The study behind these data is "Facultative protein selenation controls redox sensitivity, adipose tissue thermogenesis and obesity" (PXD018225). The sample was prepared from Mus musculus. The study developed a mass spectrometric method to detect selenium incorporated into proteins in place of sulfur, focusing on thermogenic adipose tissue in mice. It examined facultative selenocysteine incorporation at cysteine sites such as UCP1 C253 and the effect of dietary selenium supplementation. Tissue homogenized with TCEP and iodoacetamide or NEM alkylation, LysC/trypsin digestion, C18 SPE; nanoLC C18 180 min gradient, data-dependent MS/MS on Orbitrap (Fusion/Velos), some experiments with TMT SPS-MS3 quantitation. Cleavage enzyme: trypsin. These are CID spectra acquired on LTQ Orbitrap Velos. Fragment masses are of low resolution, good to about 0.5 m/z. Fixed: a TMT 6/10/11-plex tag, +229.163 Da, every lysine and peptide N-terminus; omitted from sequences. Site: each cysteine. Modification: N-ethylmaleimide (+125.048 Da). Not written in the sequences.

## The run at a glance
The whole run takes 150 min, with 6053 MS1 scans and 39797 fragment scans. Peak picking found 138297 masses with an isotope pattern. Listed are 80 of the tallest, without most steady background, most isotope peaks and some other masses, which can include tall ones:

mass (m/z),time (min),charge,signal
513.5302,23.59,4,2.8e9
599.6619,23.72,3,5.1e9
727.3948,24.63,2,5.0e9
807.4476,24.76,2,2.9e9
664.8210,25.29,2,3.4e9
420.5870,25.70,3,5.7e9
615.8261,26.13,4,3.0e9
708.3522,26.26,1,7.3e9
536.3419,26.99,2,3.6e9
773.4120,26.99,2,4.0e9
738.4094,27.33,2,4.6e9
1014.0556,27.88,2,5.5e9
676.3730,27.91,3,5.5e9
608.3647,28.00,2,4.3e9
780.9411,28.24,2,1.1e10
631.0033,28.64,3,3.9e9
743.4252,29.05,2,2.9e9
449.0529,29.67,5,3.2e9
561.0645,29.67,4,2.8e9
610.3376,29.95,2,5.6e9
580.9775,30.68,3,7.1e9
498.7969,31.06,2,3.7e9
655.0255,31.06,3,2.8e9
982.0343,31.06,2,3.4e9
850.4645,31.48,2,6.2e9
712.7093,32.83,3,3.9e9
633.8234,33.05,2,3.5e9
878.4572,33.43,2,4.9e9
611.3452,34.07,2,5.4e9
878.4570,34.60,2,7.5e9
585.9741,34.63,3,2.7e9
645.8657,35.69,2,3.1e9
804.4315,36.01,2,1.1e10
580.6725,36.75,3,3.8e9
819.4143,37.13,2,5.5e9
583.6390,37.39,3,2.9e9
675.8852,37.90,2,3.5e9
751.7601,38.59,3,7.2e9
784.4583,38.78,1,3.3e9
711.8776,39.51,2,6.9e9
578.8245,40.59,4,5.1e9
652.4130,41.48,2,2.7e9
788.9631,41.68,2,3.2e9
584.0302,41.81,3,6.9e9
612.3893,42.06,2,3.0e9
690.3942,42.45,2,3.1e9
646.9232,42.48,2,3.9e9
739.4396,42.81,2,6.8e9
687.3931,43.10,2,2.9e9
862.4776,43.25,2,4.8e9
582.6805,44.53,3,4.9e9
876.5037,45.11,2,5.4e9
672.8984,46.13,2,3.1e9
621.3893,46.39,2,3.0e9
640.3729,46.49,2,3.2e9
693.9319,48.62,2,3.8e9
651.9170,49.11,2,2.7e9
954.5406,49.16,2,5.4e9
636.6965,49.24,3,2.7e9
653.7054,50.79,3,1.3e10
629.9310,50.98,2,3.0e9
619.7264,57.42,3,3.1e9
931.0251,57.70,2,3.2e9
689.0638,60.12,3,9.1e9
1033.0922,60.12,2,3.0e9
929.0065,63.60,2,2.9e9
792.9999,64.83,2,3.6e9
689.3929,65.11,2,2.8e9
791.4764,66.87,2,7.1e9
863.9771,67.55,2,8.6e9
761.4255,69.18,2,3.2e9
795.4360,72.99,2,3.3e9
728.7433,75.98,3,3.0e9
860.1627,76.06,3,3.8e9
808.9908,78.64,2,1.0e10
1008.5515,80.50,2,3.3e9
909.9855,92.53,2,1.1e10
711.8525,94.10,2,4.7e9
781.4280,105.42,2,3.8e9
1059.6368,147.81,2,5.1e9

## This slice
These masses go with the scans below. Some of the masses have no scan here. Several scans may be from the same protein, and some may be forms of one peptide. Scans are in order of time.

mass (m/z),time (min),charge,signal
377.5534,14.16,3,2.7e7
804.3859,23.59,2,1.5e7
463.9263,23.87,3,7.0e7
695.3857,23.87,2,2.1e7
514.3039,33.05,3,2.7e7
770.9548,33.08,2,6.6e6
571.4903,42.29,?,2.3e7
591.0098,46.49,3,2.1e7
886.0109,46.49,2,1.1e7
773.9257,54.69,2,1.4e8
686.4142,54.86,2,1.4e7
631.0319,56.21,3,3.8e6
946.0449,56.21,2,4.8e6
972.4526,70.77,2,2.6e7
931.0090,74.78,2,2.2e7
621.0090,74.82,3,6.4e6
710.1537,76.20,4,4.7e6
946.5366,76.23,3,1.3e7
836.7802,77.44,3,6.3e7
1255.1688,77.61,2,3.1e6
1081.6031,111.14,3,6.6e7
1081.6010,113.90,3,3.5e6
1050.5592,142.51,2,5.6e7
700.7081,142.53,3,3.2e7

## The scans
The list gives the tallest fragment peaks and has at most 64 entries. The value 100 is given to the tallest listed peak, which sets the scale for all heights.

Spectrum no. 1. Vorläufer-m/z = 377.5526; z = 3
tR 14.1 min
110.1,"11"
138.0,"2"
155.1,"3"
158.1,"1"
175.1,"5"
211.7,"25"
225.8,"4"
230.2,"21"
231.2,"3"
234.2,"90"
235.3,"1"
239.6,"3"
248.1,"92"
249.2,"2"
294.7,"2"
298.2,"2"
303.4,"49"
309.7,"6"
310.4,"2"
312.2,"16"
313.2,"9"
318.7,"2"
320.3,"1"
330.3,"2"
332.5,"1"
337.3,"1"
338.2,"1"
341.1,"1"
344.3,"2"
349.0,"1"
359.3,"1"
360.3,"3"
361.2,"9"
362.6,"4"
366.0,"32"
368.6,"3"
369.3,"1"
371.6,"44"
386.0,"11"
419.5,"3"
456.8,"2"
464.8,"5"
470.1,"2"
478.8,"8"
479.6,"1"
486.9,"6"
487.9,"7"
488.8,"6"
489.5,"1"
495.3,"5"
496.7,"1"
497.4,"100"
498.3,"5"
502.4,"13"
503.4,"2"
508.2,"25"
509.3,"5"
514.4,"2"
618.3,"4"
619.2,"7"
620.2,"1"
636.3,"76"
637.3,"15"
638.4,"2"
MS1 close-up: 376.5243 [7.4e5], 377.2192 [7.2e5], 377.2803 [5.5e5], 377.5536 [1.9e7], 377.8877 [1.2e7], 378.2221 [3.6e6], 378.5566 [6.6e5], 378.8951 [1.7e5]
Explained peaks: no ion series assigned
Assignment: no peptide assigned

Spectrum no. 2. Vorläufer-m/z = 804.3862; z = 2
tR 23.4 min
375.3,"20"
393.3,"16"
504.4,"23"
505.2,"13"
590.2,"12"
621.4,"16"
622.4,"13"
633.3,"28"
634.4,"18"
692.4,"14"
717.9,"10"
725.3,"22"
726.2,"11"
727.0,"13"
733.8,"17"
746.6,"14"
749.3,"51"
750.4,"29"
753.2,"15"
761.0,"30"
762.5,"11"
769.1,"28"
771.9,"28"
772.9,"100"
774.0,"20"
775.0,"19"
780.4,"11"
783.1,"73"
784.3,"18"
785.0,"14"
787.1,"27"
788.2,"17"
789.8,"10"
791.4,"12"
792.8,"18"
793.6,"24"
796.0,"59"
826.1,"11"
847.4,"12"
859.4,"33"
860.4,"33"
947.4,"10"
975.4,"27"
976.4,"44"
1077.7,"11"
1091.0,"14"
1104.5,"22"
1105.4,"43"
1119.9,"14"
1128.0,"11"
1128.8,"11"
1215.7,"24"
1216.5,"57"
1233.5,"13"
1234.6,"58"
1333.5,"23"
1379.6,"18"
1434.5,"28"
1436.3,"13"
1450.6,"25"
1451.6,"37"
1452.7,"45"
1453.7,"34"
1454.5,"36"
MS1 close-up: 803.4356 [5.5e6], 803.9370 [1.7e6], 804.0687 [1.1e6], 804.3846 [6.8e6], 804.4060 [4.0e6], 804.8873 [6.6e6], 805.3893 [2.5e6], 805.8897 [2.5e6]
Explained peaks:
mz,ion
375.3,y3
504.4,y4
633.3,y5
762.5,y6
859.4,y7
1215.7,y9
393.3,b1
621.4,b2
749.3,b3
975.4,b5
1104.5,b6
1233.5,b7
1216.5,b7-NH3
750.4,b3+i
Assignment: YCQPEEEVTR (confidence 99%)

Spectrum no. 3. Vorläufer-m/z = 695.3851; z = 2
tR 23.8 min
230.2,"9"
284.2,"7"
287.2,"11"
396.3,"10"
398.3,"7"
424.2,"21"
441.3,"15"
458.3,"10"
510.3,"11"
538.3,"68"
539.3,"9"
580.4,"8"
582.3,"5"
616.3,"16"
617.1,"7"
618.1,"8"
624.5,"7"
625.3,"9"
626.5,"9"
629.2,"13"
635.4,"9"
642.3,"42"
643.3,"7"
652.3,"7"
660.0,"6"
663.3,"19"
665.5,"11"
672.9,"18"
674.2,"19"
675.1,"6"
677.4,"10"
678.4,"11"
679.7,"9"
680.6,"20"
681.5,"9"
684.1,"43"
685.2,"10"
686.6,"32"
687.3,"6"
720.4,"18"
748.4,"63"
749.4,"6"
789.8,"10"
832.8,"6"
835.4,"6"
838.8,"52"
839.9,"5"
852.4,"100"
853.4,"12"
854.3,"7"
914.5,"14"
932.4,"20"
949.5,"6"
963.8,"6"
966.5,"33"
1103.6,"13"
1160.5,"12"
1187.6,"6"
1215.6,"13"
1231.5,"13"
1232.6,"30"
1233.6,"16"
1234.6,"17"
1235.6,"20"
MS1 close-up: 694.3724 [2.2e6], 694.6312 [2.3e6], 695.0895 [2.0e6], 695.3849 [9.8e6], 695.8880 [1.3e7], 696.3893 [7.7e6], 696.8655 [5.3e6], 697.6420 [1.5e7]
Explained peaks:
mz,ion
458.3,y3
642.3,y5
852.4,y7
966.5,y8
1103.6,y9
287.2,b1
424.2,b2
538.3,b3
635.4,b4
748.4,b5
932.4,b7
1215.6,b9
625.3,y5-NH3
835.4,y7-NH3
949.5,y8-NH3
914.5,b7-H2O
396.3,a2
510.3,a3
720.4,a5
1187.6,a9
686.6,precursor-H2O²⁺
539.3,b3+i
643.3,y5+i
749.4,b5+i
853.4,y7+i
Assignment: GHNPLPSPWR (confidence 99%)

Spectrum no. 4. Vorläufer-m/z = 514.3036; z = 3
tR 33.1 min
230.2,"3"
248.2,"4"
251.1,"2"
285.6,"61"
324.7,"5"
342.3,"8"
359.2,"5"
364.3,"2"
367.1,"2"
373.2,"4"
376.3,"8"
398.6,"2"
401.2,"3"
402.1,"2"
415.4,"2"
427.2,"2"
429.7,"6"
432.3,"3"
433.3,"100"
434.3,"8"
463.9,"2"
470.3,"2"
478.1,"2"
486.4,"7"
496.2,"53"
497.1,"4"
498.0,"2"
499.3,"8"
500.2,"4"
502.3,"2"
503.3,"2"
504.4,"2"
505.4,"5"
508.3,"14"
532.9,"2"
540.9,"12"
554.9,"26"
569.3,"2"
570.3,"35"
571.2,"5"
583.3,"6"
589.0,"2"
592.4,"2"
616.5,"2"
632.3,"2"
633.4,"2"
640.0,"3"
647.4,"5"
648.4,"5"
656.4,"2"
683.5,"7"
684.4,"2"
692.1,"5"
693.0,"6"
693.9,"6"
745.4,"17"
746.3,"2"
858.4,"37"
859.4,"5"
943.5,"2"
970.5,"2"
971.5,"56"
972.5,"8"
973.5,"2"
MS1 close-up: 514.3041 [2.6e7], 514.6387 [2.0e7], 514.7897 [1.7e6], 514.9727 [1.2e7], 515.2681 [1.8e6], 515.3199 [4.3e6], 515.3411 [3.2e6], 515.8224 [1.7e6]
Explained peaks:
mz,ion
376.3,y1
433.3,y2
570.3,y3
285.6,y3²⁺
683.5,y4
342.3,y4²⁺
632.3,b3
745.4,b4
373.2,b4²⁺
858.4,b5
429.7,b5²⁺
971.5,b6
486.4,b6²⁺
554.9,b7²⁺
583.3,b8²⁺
359.2,y1-NH3
508.3,precursor-H2O³⁺
434.3,y2+i
571.2,y3+i
684.4,y4+i
746.3,b4+i
859.4,b5+i
972.5,b6+i
Assignment: CSSILLHGK (confidence 99%)

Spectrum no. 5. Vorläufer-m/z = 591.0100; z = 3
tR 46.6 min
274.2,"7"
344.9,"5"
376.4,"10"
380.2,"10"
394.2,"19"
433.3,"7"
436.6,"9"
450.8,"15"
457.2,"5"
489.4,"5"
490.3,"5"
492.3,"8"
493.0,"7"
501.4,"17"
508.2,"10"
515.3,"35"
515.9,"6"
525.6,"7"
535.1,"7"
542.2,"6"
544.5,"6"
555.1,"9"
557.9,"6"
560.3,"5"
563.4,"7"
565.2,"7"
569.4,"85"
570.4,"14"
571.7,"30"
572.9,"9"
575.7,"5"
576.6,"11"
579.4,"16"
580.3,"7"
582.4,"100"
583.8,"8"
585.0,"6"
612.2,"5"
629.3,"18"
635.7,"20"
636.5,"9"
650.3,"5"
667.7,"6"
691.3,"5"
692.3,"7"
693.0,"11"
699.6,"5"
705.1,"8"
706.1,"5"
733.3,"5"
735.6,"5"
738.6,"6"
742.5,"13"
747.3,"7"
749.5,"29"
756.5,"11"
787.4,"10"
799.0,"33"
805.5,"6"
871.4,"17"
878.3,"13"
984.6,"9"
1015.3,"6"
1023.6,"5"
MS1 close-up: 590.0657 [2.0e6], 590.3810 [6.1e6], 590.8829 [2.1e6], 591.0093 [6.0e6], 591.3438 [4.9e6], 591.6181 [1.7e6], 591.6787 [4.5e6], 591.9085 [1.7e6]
Explained peaks:
mz,ion
274.2,y2
501.4,y4
629.3,y5
742.5,y6
871.4,y7
436.6,y7²⁺
984.6,y8
493.0,y8²⁺
542.2,y9²⁺
787.4,b5
394.2,b5²⁺
450.8,b6²⁺
515.3,b7²⁺
571.7,b8²⁺
635.7,b9²⁺
693.0,b10²⁺
749.5,b11²⁺
799.0,b12²⁺
Assignment: HTGYVIELQNIVR (confidence 99%)

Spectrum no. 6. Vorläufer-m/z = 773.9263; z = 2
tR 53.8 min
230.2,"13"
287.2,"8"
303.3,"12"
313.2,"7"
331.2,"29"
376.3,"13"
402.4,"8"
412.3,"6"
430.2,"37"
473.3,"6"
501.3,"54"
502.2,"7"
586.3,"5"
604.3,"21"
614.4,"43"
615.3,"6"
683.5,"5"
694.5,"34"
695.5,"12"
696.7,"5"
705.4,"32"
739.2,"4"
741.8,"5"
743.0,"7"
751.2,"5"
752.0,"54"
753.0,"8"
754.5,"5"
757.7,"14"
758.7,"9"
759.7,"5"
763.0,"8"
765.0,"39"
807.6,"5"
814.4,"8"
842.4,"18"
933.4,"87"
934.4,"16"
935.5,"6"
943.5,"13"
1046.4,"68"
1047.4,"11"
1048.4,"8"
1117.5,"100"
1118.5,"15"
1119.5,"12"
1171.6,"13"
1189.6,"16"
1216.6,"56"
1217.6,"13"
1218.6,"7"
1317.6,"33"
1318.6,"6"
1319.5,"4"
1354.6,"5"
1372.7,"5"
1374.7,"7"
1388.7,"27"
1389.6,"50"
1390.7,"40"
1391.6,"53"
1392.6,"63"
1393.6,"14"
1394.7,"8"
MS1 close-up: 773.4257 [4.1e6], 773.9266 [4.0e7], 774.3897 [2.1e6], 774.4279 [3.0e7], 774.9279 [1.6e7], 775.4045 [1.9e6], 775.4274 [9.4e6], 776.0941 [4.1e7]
Explained peaks:
mz,ion
376.3,y1
604.3,y2
705.4,y3
933.4,y4
1046.4,y5
1117.5,y6
1216.6,y7
331.2,b1
430.2,b2
501.3,b3
614.4,b4
842.4,b5
943.5,b6
1171.6,b7
412.3,b2-H2O
303.3,a1
402.4,a2
473.3,a3
814.4,a5
765.0,precursor-H2O²⁺
502.2,b3+i
615.3,b4+i
934.4,y4+i
1047.4,y5+i
1118.5,y6+i
1217.6,y7+i
Assignment: TVALCTCK (confidence 99%)

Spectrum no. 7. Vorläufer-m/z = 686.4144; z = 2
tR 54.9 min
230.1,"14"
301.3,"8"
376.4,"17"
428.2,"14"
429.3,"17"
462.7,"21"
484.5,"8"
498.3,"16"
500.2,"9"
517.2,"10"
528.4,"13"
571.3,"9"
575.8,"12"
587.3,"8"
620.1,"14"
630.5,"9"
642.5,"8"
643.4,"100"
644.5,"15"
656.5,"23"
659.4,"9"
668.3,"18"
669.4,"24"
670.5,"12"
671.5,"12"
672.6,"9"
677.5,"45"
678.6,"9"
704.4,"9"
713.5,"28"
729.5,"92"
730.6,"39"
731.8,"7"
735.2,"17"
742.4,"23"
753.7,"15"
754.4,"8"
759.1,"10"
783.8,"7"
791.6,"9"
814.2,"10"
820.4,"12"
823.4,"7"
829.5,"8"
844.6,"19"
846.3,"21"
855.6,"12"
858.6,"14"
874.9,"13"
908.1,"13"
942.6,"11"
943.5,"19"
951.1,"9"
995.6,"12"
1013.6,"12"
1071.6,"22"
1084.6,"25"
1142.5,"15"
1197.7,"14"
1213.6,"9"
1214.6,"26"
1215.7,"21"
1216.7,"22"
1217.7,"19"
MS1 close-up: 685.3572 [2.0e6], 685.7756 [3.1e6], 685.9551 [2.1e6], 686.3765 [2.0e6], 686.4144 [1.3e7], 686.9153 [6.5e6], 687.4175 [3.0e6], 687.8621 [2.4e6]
Explained peaks:
mz,ion
517.2,y5
630.5,y6
729.5,y7
844.6,y8
943.5,y9
1071.6,y10
301.3,b1
429.3,b2
528.4,b3
643.4,b4
742.4,b5
855.6,b6
942.6,b7
1013.6,b8
1084.6,b9
1197.7,b10
995.6,b8-H2O
677.5,precursor-H2O²⁺
644.5,b4+i
730.6,y7+i
Assignment: AQVDVLSAALR (confidence 99%)

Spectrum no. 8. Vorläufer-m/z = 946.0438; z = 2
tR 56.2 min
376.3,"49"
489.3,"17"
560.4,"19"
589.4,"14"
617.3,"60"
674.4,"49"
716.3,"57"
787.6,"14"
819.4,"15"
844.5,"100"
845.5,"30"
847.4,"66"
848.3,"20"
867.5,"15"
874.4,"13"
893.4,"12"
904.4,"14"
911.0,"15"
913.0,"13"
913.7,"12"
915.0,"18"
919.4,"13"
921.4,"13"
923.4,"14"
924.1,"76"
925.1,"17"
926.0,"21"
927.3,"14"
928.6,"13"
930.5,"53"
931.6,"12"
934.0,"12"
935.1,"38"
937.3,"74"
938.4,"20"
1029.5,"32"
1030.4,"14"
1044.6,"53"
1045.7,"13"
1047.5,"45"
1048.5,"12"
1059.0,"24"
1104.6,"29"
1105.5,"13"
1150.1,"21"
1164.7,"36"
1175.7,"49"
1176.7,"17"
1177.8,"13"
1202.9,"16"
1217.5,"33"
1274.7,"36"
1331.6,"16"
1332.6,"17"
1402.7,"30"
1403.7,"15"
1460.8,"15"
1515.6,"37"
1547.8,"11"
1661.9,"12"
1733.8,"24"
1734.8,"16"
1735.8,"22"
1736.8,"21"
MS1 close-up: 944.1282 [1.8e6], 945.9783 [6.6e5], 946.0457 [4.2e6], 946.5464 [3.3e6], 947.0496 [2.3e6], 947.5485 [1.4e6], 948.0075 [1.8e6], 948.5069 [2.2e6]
Explained peaks:
mz,ion
376.3,y1
489.3,y2
560.4,y3
674.4,y4
787.6,y5
844.5,y6
1044.6,y8
1175.7,y9
1274.7,y10
1460.8,y12
1547.8,y13
617.3,b4
716.3,b5
847.4,b6
1047.5,b8
1104.6,b9
1217.5,b10
1331.6,b11
1402.7,b12
1515.6,b13
1029.5,b8-H2O
819.4,a6
937.3,precursor-H2O²⁺
845.5,y6+i
848.3,b6+i
1045.7,y8+i
1048.5,b8+i
1105.5,b9+i
1176.7,y9+i
Assignment: NSGEVMTVGINAIK (confidence 99%)

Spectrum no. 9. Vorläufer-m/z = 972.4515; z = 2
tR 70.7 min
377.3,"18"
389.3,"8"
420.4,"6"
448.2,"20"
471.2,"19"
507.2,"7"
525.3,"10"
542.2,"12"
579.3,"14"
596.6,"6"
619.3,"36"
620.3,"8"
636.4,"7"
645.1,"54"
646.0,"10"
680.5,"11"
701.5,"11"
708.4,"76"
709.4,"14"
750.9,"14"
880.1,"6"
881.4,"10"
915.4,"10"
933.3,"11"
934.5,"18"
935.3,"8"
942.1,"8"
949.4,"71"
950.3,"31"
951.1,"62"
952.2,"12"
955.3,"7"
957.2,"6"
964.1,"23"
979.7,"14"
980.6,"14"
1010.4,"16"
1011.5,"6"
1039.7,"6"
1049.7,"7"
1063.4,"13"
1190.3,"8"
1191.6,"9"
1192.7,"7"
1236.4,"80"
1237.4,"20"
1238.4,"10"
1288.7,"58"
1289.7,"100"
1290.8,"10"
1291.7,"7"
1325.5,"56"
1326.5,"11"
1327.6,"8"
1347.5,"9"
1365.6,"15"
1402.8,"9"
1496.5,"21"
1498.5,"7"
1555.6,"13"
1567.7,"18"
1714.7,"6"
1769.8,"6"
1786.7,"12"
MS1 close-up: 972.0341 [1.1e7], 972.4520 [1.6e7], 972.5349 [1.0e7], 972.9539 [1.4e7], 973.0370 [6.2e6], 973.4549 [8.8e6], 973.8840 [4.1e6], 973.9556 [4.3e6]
Explained peaks:
mz,ion
389.3,y3
619.3,y5
881.4,y7
1010.4,y8
1236.4,y10
1365.6,y11
1496.5,y12
1567.7,y13
377.3,b1
448.2,b2
579.3,b3
708.4,b4
934.5,b6
1063.4,b7
1325.5,b9
1555.6,b11
1769.8,b13
1347.5,y11-H2O
420.4,a2
620.3,y5+i
709.4,b4+i
935.3,b6+i
1011.5,y8+i
1237.4,y10+i
1326.5,b9+i
Assignment: FAMEPEEFDS[+27.9949]DTLR (confidence 85%); else something else (confidence 15%)

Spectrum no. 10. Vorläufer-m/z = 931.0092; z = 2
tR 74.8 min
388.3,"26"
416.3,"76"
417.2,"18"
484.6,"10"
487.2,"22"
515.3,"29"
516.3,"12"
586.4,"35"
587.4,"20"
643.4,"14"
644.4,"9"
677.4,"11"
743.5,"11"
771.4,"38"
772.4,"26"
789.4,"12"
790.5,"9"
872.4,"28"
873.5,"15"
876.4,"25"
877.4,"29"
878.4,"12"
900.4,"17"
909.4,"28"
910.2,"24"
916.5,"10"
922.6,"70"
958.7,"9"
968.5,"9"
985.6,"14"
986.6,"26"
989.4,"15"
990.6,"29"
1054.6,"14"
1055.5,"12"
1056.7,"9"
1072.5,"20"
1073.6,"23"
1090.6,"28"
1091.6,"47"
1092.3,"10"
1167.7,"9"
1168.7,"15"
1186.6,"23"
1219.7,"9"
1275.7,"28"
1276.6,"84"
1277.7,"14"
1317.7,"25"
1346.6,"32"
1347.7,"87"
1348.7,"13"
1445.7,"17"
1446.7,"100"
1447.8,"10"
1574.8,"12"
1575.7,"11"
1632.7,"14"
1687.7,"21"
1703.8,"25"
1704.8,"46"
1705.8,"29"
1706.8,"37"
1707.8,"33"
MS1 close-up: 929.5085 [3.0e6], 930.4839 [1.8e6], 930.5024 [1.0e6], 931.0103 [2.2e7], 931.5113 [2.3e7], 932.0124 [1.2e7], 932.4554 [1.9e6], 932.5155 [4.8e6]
Explained peaks:
mz,ion
789.4,y6
876.4,y7
989.4,y8
1090.6,y9
1275.7,y11
1346.6,y12
1574.8,y14
515.3,b3
586.4,b4
643.4,b5
771.4,b6
872.4,b7
985.6,b8
1072.5,b9
968.5,b8-NH3
1054.6,b9-H2O
1167.7,b10-H2O
1168.7,b10-NH3
388.3,a2
487.2,a3
743.5,a6
416.3,y3 or b2
1445.7,y13 or b12
516.3,b3+i
873.5,b7+i
1575.7,y14+i
Assignment: GEVAGQTLSLMEQLR (confidence 99%)

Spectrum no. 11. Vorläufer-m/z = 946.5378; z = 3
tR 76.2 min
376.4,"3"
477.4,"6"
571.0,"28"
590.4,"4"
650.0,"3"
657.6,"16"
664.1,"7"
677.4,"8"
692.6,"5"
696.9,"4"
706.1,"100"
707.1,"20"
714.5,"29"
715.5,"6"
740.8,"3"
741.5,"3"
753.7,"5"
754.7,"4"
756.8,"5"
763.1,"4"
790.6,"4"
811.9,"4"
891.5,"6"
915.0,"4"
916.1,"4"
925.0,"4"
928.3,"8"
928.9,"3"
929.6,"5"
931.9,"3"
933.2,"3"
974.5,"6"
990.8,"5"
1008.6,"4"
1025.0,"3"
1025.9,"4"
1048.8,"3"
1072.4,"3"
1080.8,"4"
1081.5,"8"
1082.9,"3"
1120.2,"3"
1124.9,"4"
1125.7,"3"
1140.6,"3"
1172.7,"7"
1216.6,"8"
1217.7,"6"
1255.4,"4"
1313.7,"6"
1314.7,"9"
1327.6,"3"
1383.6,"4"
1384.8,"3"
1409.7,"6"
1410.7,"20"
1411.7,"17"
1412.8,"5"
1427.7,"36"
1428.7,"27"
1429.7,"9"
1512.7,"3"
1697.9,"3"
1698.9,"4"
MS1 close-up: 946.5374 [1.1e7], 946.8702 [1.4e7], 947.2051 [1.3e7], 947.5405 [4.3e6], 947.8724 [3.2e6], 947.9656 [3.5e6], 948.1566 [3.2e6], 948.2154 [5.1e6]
Explained peaks:
mz,ion
376.4,y1
477.4,y2
590.4,y3
677.4,y4
790.6,y5
891.5,y6
990.8,y7
1216.6,y9
1313.7,y10
657.6,y10²⁺
1410.7,y11
706.1,y11²⁺
1697.9,y13
1255.4,y20²⁺
928.3,b6
1140.6,b8
571.0,b8²⁺
1427.7,b10
714.5,b10²⁺
763.1,b11²⁺
1081.5,b17²⁺
1008.6,b7-NH3
1409.7,b10-H2O
1217.7,y9+i
1411.7,y11+i
1428.7,b10+i
1698.9,y13+i
Assignment: VREVSQPDWTPPPEVTLSLTK (confidence 99%)

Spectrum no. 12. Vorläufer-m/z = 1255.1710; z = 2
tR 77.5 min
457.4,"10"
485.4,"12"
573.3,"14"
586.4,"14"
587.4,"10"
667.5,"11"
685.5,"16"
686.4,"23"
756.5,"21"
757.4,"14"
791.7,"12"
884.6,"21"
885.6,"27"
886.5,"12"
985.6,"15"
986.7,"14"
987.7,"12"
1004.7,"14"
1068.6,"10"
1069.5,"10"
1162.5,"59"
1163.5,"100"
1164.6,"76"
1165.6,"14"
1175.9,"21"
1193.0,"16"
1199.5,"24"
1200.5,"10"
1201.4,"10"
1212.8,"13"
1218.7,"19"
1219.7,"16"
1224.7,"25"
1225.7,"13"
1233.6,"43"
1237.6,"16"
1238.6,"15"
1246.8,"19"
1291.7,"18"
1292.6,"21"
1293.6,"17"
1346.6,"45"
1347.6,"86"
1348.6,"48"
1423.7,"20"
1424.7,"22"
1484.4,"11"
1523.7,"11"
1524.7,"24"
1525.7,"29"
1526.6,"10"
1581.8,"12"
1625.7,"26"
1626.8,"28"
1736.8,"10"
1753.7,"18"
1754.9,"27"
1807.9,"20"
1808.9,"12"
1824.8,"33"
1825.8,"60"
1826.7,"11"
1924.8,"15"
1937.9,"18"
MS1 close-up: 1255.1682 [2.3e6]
Explained peaks:
mz,ion
573.3,y4
1162.5,y9
1291.7,y10
1523.7,y12
1753.7,y14
1824.8,y15
485.4,b3
586.4,b4
685.5,b5
756.5,b6
885.6,b7
1218.7,b10
1347.6,b11
1581.8,b13
1807.9,b15
1736.8,y14-NH3
457.4,a3
886.5,b7+i
1219.7,b10+i
1348.6,b11+i
1808.9,b15+i
Assignment: VGVTVAQ[+0.9840]TTMEPHLLEACVR (confidence 75%); else VGVTVAQTTMEPHLLEACVR isolated at M+1 (confidence 15%)
The 1 Da shift has two readings: isotope or deamidation.

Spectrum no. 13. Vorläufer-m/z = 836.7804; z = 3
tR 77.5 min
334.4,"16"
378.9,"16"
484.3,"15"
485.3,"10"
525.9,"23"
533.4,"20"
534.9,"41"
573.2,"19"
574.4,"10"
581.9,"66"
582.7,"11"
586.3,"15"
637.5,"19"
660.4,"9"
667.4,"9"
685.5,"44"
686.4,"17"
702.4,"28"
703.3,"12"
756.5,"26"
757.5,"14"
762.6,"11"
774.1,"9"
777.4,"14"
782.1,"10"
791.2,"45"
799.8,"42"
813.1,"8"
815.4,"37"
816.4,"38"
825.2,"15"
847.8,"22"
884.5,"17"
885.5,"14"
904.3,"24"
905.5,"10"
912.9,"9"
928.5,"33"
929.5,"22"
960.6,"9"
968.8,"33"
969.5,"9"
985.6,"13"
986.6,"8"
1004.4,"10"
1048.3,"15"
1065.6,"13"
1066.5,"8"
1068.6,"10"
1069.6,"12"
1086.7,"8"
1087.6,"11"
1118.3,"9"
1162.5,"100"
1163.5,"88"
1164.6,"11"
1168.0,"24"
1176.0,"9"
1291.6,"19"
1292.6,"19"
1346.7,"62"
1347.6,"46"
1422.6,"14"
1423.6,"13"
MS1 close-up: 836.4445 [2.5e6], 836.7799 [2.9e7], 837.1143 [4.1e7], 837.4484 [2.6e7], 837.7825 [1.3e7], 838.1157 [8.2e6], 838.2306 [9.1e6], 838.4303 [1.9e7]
Explained peaks:
mz,ion
573.2,y4
702.4,y5
815.4,y6
928.5,y7
1065.6,y8
533.4,y8²⁺
1162.5,y9
581.9,y9²⁺
1291.6,y10
1422.6,y11
762.6,y12²⁺
813.1,y13²⁺
586.3,b4
685.5,b5
756.5,b6
884.5,b7
985.6,b8
1086.7,b9
1346.7,b11
791.2,b13²⁺
904.3,b15²⁺
968.8,b16²⁺
1118.3,b18²⁺
667.4,b5-H2O
1068.6,b9-H2O
782.1,b13-H2O²⁺
686.4,b5+i
703.3,y5+i
757.5,b6+i
929.5,y7+i
986.6,b8+i
1066.5,y8+i
1163.5,y9+i
1292.6,y10+i
1347.6,b11+i
1423.6,y11+i
Assignment: VGVTVAQTTMEPHLLEACVR (confidence 99%)

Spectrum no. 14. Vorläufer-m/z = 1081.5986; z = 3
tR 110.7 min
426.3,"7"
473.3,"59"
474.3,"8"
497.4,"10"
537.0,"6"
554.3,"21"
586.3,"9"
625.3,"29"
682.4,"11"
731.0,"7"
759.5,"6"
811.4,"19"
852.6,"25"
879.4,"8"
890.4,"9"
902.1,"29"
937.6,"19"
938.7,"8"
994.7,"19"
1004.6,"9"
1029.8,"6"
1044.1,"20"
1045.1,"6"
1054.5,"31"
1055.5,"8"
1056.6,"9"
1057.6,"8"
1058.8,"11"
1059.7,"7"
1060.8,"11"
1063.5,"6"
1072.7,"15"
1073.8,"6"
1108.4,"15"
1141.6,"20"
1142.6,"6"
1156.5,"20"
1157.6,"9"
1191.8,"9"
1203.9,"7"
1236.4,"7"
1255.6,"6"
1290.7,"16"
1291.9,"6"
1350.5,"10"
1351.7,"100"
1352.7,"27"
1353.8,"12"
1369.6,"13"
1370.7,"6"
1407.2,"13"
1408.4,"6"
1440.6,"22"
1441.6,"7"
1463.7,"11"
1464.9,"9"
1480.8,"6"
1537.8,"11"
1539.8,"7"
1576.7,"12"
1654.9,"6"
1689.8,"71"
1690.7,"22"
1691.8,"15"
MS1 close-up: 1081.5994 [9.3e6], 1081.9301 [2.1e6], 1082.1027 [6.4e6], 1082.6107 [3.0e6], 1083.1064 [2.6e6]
Explained peaks:
mz,ion
1156.5,y10
1255.6,y11
1369.6,y12
1440.6,y13
1539.8,y14
1654.9,y15
1236.4,y24²⁺
1072.7,b6
537.0,b6²⁺
731.0,b10²⁺
759.5,b11²⁺
852.6,b13²⁺
902.1,b14²⁺
937.6,b15²⁺
994.7,b16²⁺
1044.1,b17²⁺
1350.5,b22²⁺
1407.2,b23²⁺
1463.7,b24²⁺
1351.7,y12-H2O
682.4,b2-H2O
1054.5,b6-H2O
1055.5,b6-H2O+i
1073.8,b6+i
1157.6,y10+i
1352.7,y12-H2O+i
1370.7,y12+i
1441.6,y13+i
Assignment: KLASLTPGFSGADVANVCNEAALIAAR (confidence 99%)

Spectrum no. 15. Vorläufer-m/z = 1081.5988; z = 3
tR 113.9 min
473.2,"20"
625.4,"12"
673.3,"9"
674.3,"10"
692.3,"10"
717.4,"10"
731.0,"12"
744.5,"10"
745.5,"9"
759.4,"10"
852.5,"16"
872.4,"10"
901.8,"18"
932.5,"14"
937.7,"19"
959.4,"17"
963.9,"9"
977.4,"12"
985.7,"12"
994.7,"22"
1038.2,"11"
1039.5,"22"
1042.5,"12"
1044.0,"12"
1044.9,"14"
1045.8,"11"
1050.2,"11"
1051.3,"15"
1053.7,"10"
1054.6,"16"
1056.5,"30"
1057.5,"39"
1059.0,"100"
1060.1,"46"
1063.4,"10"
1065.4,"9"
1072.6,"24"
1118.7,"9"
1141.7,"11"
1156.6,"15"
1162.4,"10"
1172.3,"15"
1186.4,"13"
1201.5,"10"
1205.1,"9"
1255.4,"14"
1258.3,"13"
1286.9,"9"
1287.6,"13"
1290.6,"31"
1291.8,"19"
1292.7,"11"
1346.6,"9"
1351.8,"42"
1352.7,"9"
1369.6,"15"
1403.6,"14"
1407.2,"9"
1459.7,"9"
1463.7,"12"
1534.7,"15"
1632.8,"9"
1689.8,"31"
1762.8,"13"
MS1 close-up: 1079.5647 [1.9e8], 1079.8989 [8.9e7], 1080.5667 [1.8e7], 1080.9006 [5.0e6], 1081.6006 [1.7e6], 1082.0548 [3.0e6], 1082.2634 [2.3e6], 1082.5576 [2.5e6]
Same precursor as scan 14, but 3 min later. Recurring here: scan 14's b15²⁺, b16²⁺, b17²⁺, b23²⁺, b24²⁺, y10, y11 and y12.
Explained peaks:
mz,ion
1156.6,y10
1255.4,y11
1369.6,y12
1072.6,b6
731.0,b10²⁺
759.4,b11²⁺
852.5,b13²⁺
937.7,b15²⁺
994.7,b16²⁺
1044.0,b17²⁺
1407.2,b23²⁺
1463.7,b24²⁺
1534.7,b26²⁺
1054.6,b6-H2O
1141.7,a7
Assignment: KLASLTPGFSGADVANVCNEAALIAAR (confidence 90%)

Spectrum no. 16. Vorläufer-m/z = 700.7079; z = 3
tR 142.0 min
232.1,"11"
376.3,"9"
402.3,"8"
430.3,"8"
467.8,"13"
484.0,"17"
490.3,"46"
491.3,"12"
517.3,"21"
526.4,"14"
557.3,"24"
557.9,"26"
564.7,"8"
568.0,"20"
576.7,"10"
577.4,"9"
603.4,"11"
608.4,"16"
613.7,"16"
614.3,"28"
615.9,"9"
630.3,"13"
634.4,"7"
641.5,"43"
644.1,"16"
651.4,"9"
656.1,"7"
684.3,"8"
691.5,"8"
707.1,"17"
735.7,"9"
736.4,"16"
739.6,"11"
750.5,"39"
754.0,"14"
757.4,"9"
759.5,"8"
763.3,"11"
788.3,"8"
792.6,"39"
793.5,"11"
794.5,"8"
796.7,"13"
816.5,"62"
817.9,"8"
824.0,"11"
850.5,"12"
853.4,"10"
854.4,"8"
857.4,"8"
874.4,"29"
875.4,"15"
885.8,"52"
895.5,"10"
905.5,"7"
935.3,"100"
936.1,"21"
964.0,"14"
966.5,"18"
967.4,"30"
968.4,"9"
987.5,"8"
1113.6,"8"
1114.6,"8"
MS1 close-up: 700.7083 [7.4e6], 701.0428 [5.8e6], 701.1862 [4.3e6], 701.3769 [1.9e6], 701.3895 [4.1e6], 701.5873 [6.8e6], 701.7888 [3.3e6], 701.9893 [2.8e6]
Explained peaks:
mz,ion
232.1,y2
402.3,y4
517.3,y5
630.3,y6
759.5,y7
874.4,y8
987.5,y9
568.0,y10²⁺
853.4,b5
966.5,b6
1113.6,b7
614.3,b8²⁺
735.7,b10²⁺
792.6,b11²⁺
885.8,b13²⁺
935.3,b14²⁺
875.4,y8+i
Assignment: NAPCILFIDEIDAVGR (confidence 90%)

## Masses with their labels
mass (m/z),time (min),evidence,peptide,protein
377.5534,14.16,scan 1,no label,-
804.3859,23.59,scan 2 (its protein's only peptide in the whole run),YCQPEEEVTR,Dnajc14 (rests on one peptide)
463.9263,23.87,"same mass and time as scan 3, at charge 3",GHNPLPSPWR,Qars1
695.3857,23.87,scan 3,GHNPLPSPWR,Qars1
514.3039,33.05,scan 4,CSSILLHGK,Atp1a1
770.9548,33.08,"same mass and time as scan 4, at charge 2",CSSILLHGK,Atp1a1
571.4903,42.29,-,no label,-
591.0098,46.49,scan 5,HTGYVIELQNIVR,Qars1
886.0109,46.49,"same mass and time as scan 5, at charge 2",HTGYVIELQNIVR,Qars1
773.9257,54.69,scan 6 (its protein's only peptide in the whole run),TVALCTCK,Cisd3 (rests on one peptide)
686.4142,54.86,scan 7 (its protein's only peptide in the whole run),AQVDVLSAALR,Ppp4r1 (rests on one peptide)
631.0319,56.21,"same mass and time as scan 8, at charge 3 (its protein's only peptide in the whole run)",NSGEVMTVGINAIK,Sdad1 (rests on one peptide)
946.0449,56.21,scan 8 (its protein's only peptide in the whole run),NSGEVMTVGINAIK,Sdad1 (rests on one peptide)
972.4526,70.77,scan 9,FAMEPEEFDS[+27.9949]DTLR,Pdia4
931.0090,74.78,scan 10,GEVAGQTLSLMEQLR,Qars1
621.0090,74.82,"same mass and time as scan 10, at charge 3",GEVAGQTLSLMEQLR,Qars1
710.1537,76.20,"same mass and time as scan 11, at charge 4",VREVSQPDWTPPPEVTLSLTK,Pdia4
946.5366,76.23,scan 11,VREVSQPDWTPPPEVTLSLTK,Pdia4
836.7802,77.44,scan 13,VGVTVAQTTMEPHLLEACVR,Qars1
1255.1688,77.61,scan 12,VGVTVAQ[+0.9840]TTMEPHLLEACVR (uncertain),Qars1
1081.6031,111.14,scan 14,KLASLTPGFSGADVANVCNEAALIAAR,Afg3l2
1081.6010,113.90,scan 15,KLASLTPGFSGADVANVCNEAALIAAR,Afg3l2
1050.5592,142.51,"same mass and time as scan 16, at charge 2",NAPCILFIDEIDAVGR,Afg3l2
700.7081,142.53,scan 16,NAPCILFIDEIDAVGR,Afg3l2

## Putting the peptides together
- Scans 3, 5, 10, 12 and 13: 4 peptides of Glutamine--tRNA ligase (Qars1, Q8BML9). These scans cover residues 211-225, 367-376, 539-558 and 640-652 of its 775 residues.
- Scans 9 and 11: 2 peptides of Protein disulfide-isomerase A4 (Pdia4, P08003). These scans cover residues 157-177 and 479-492 of its 638 residues.
- Scans 14, 15 and 16: 2 peptides of Mitochondrial inner membrane m-AAA protease component AFG3L2 (Afg3l2, Q8JZQ2). These scans cover residues 398-413 and 507-533 of its 802 residues.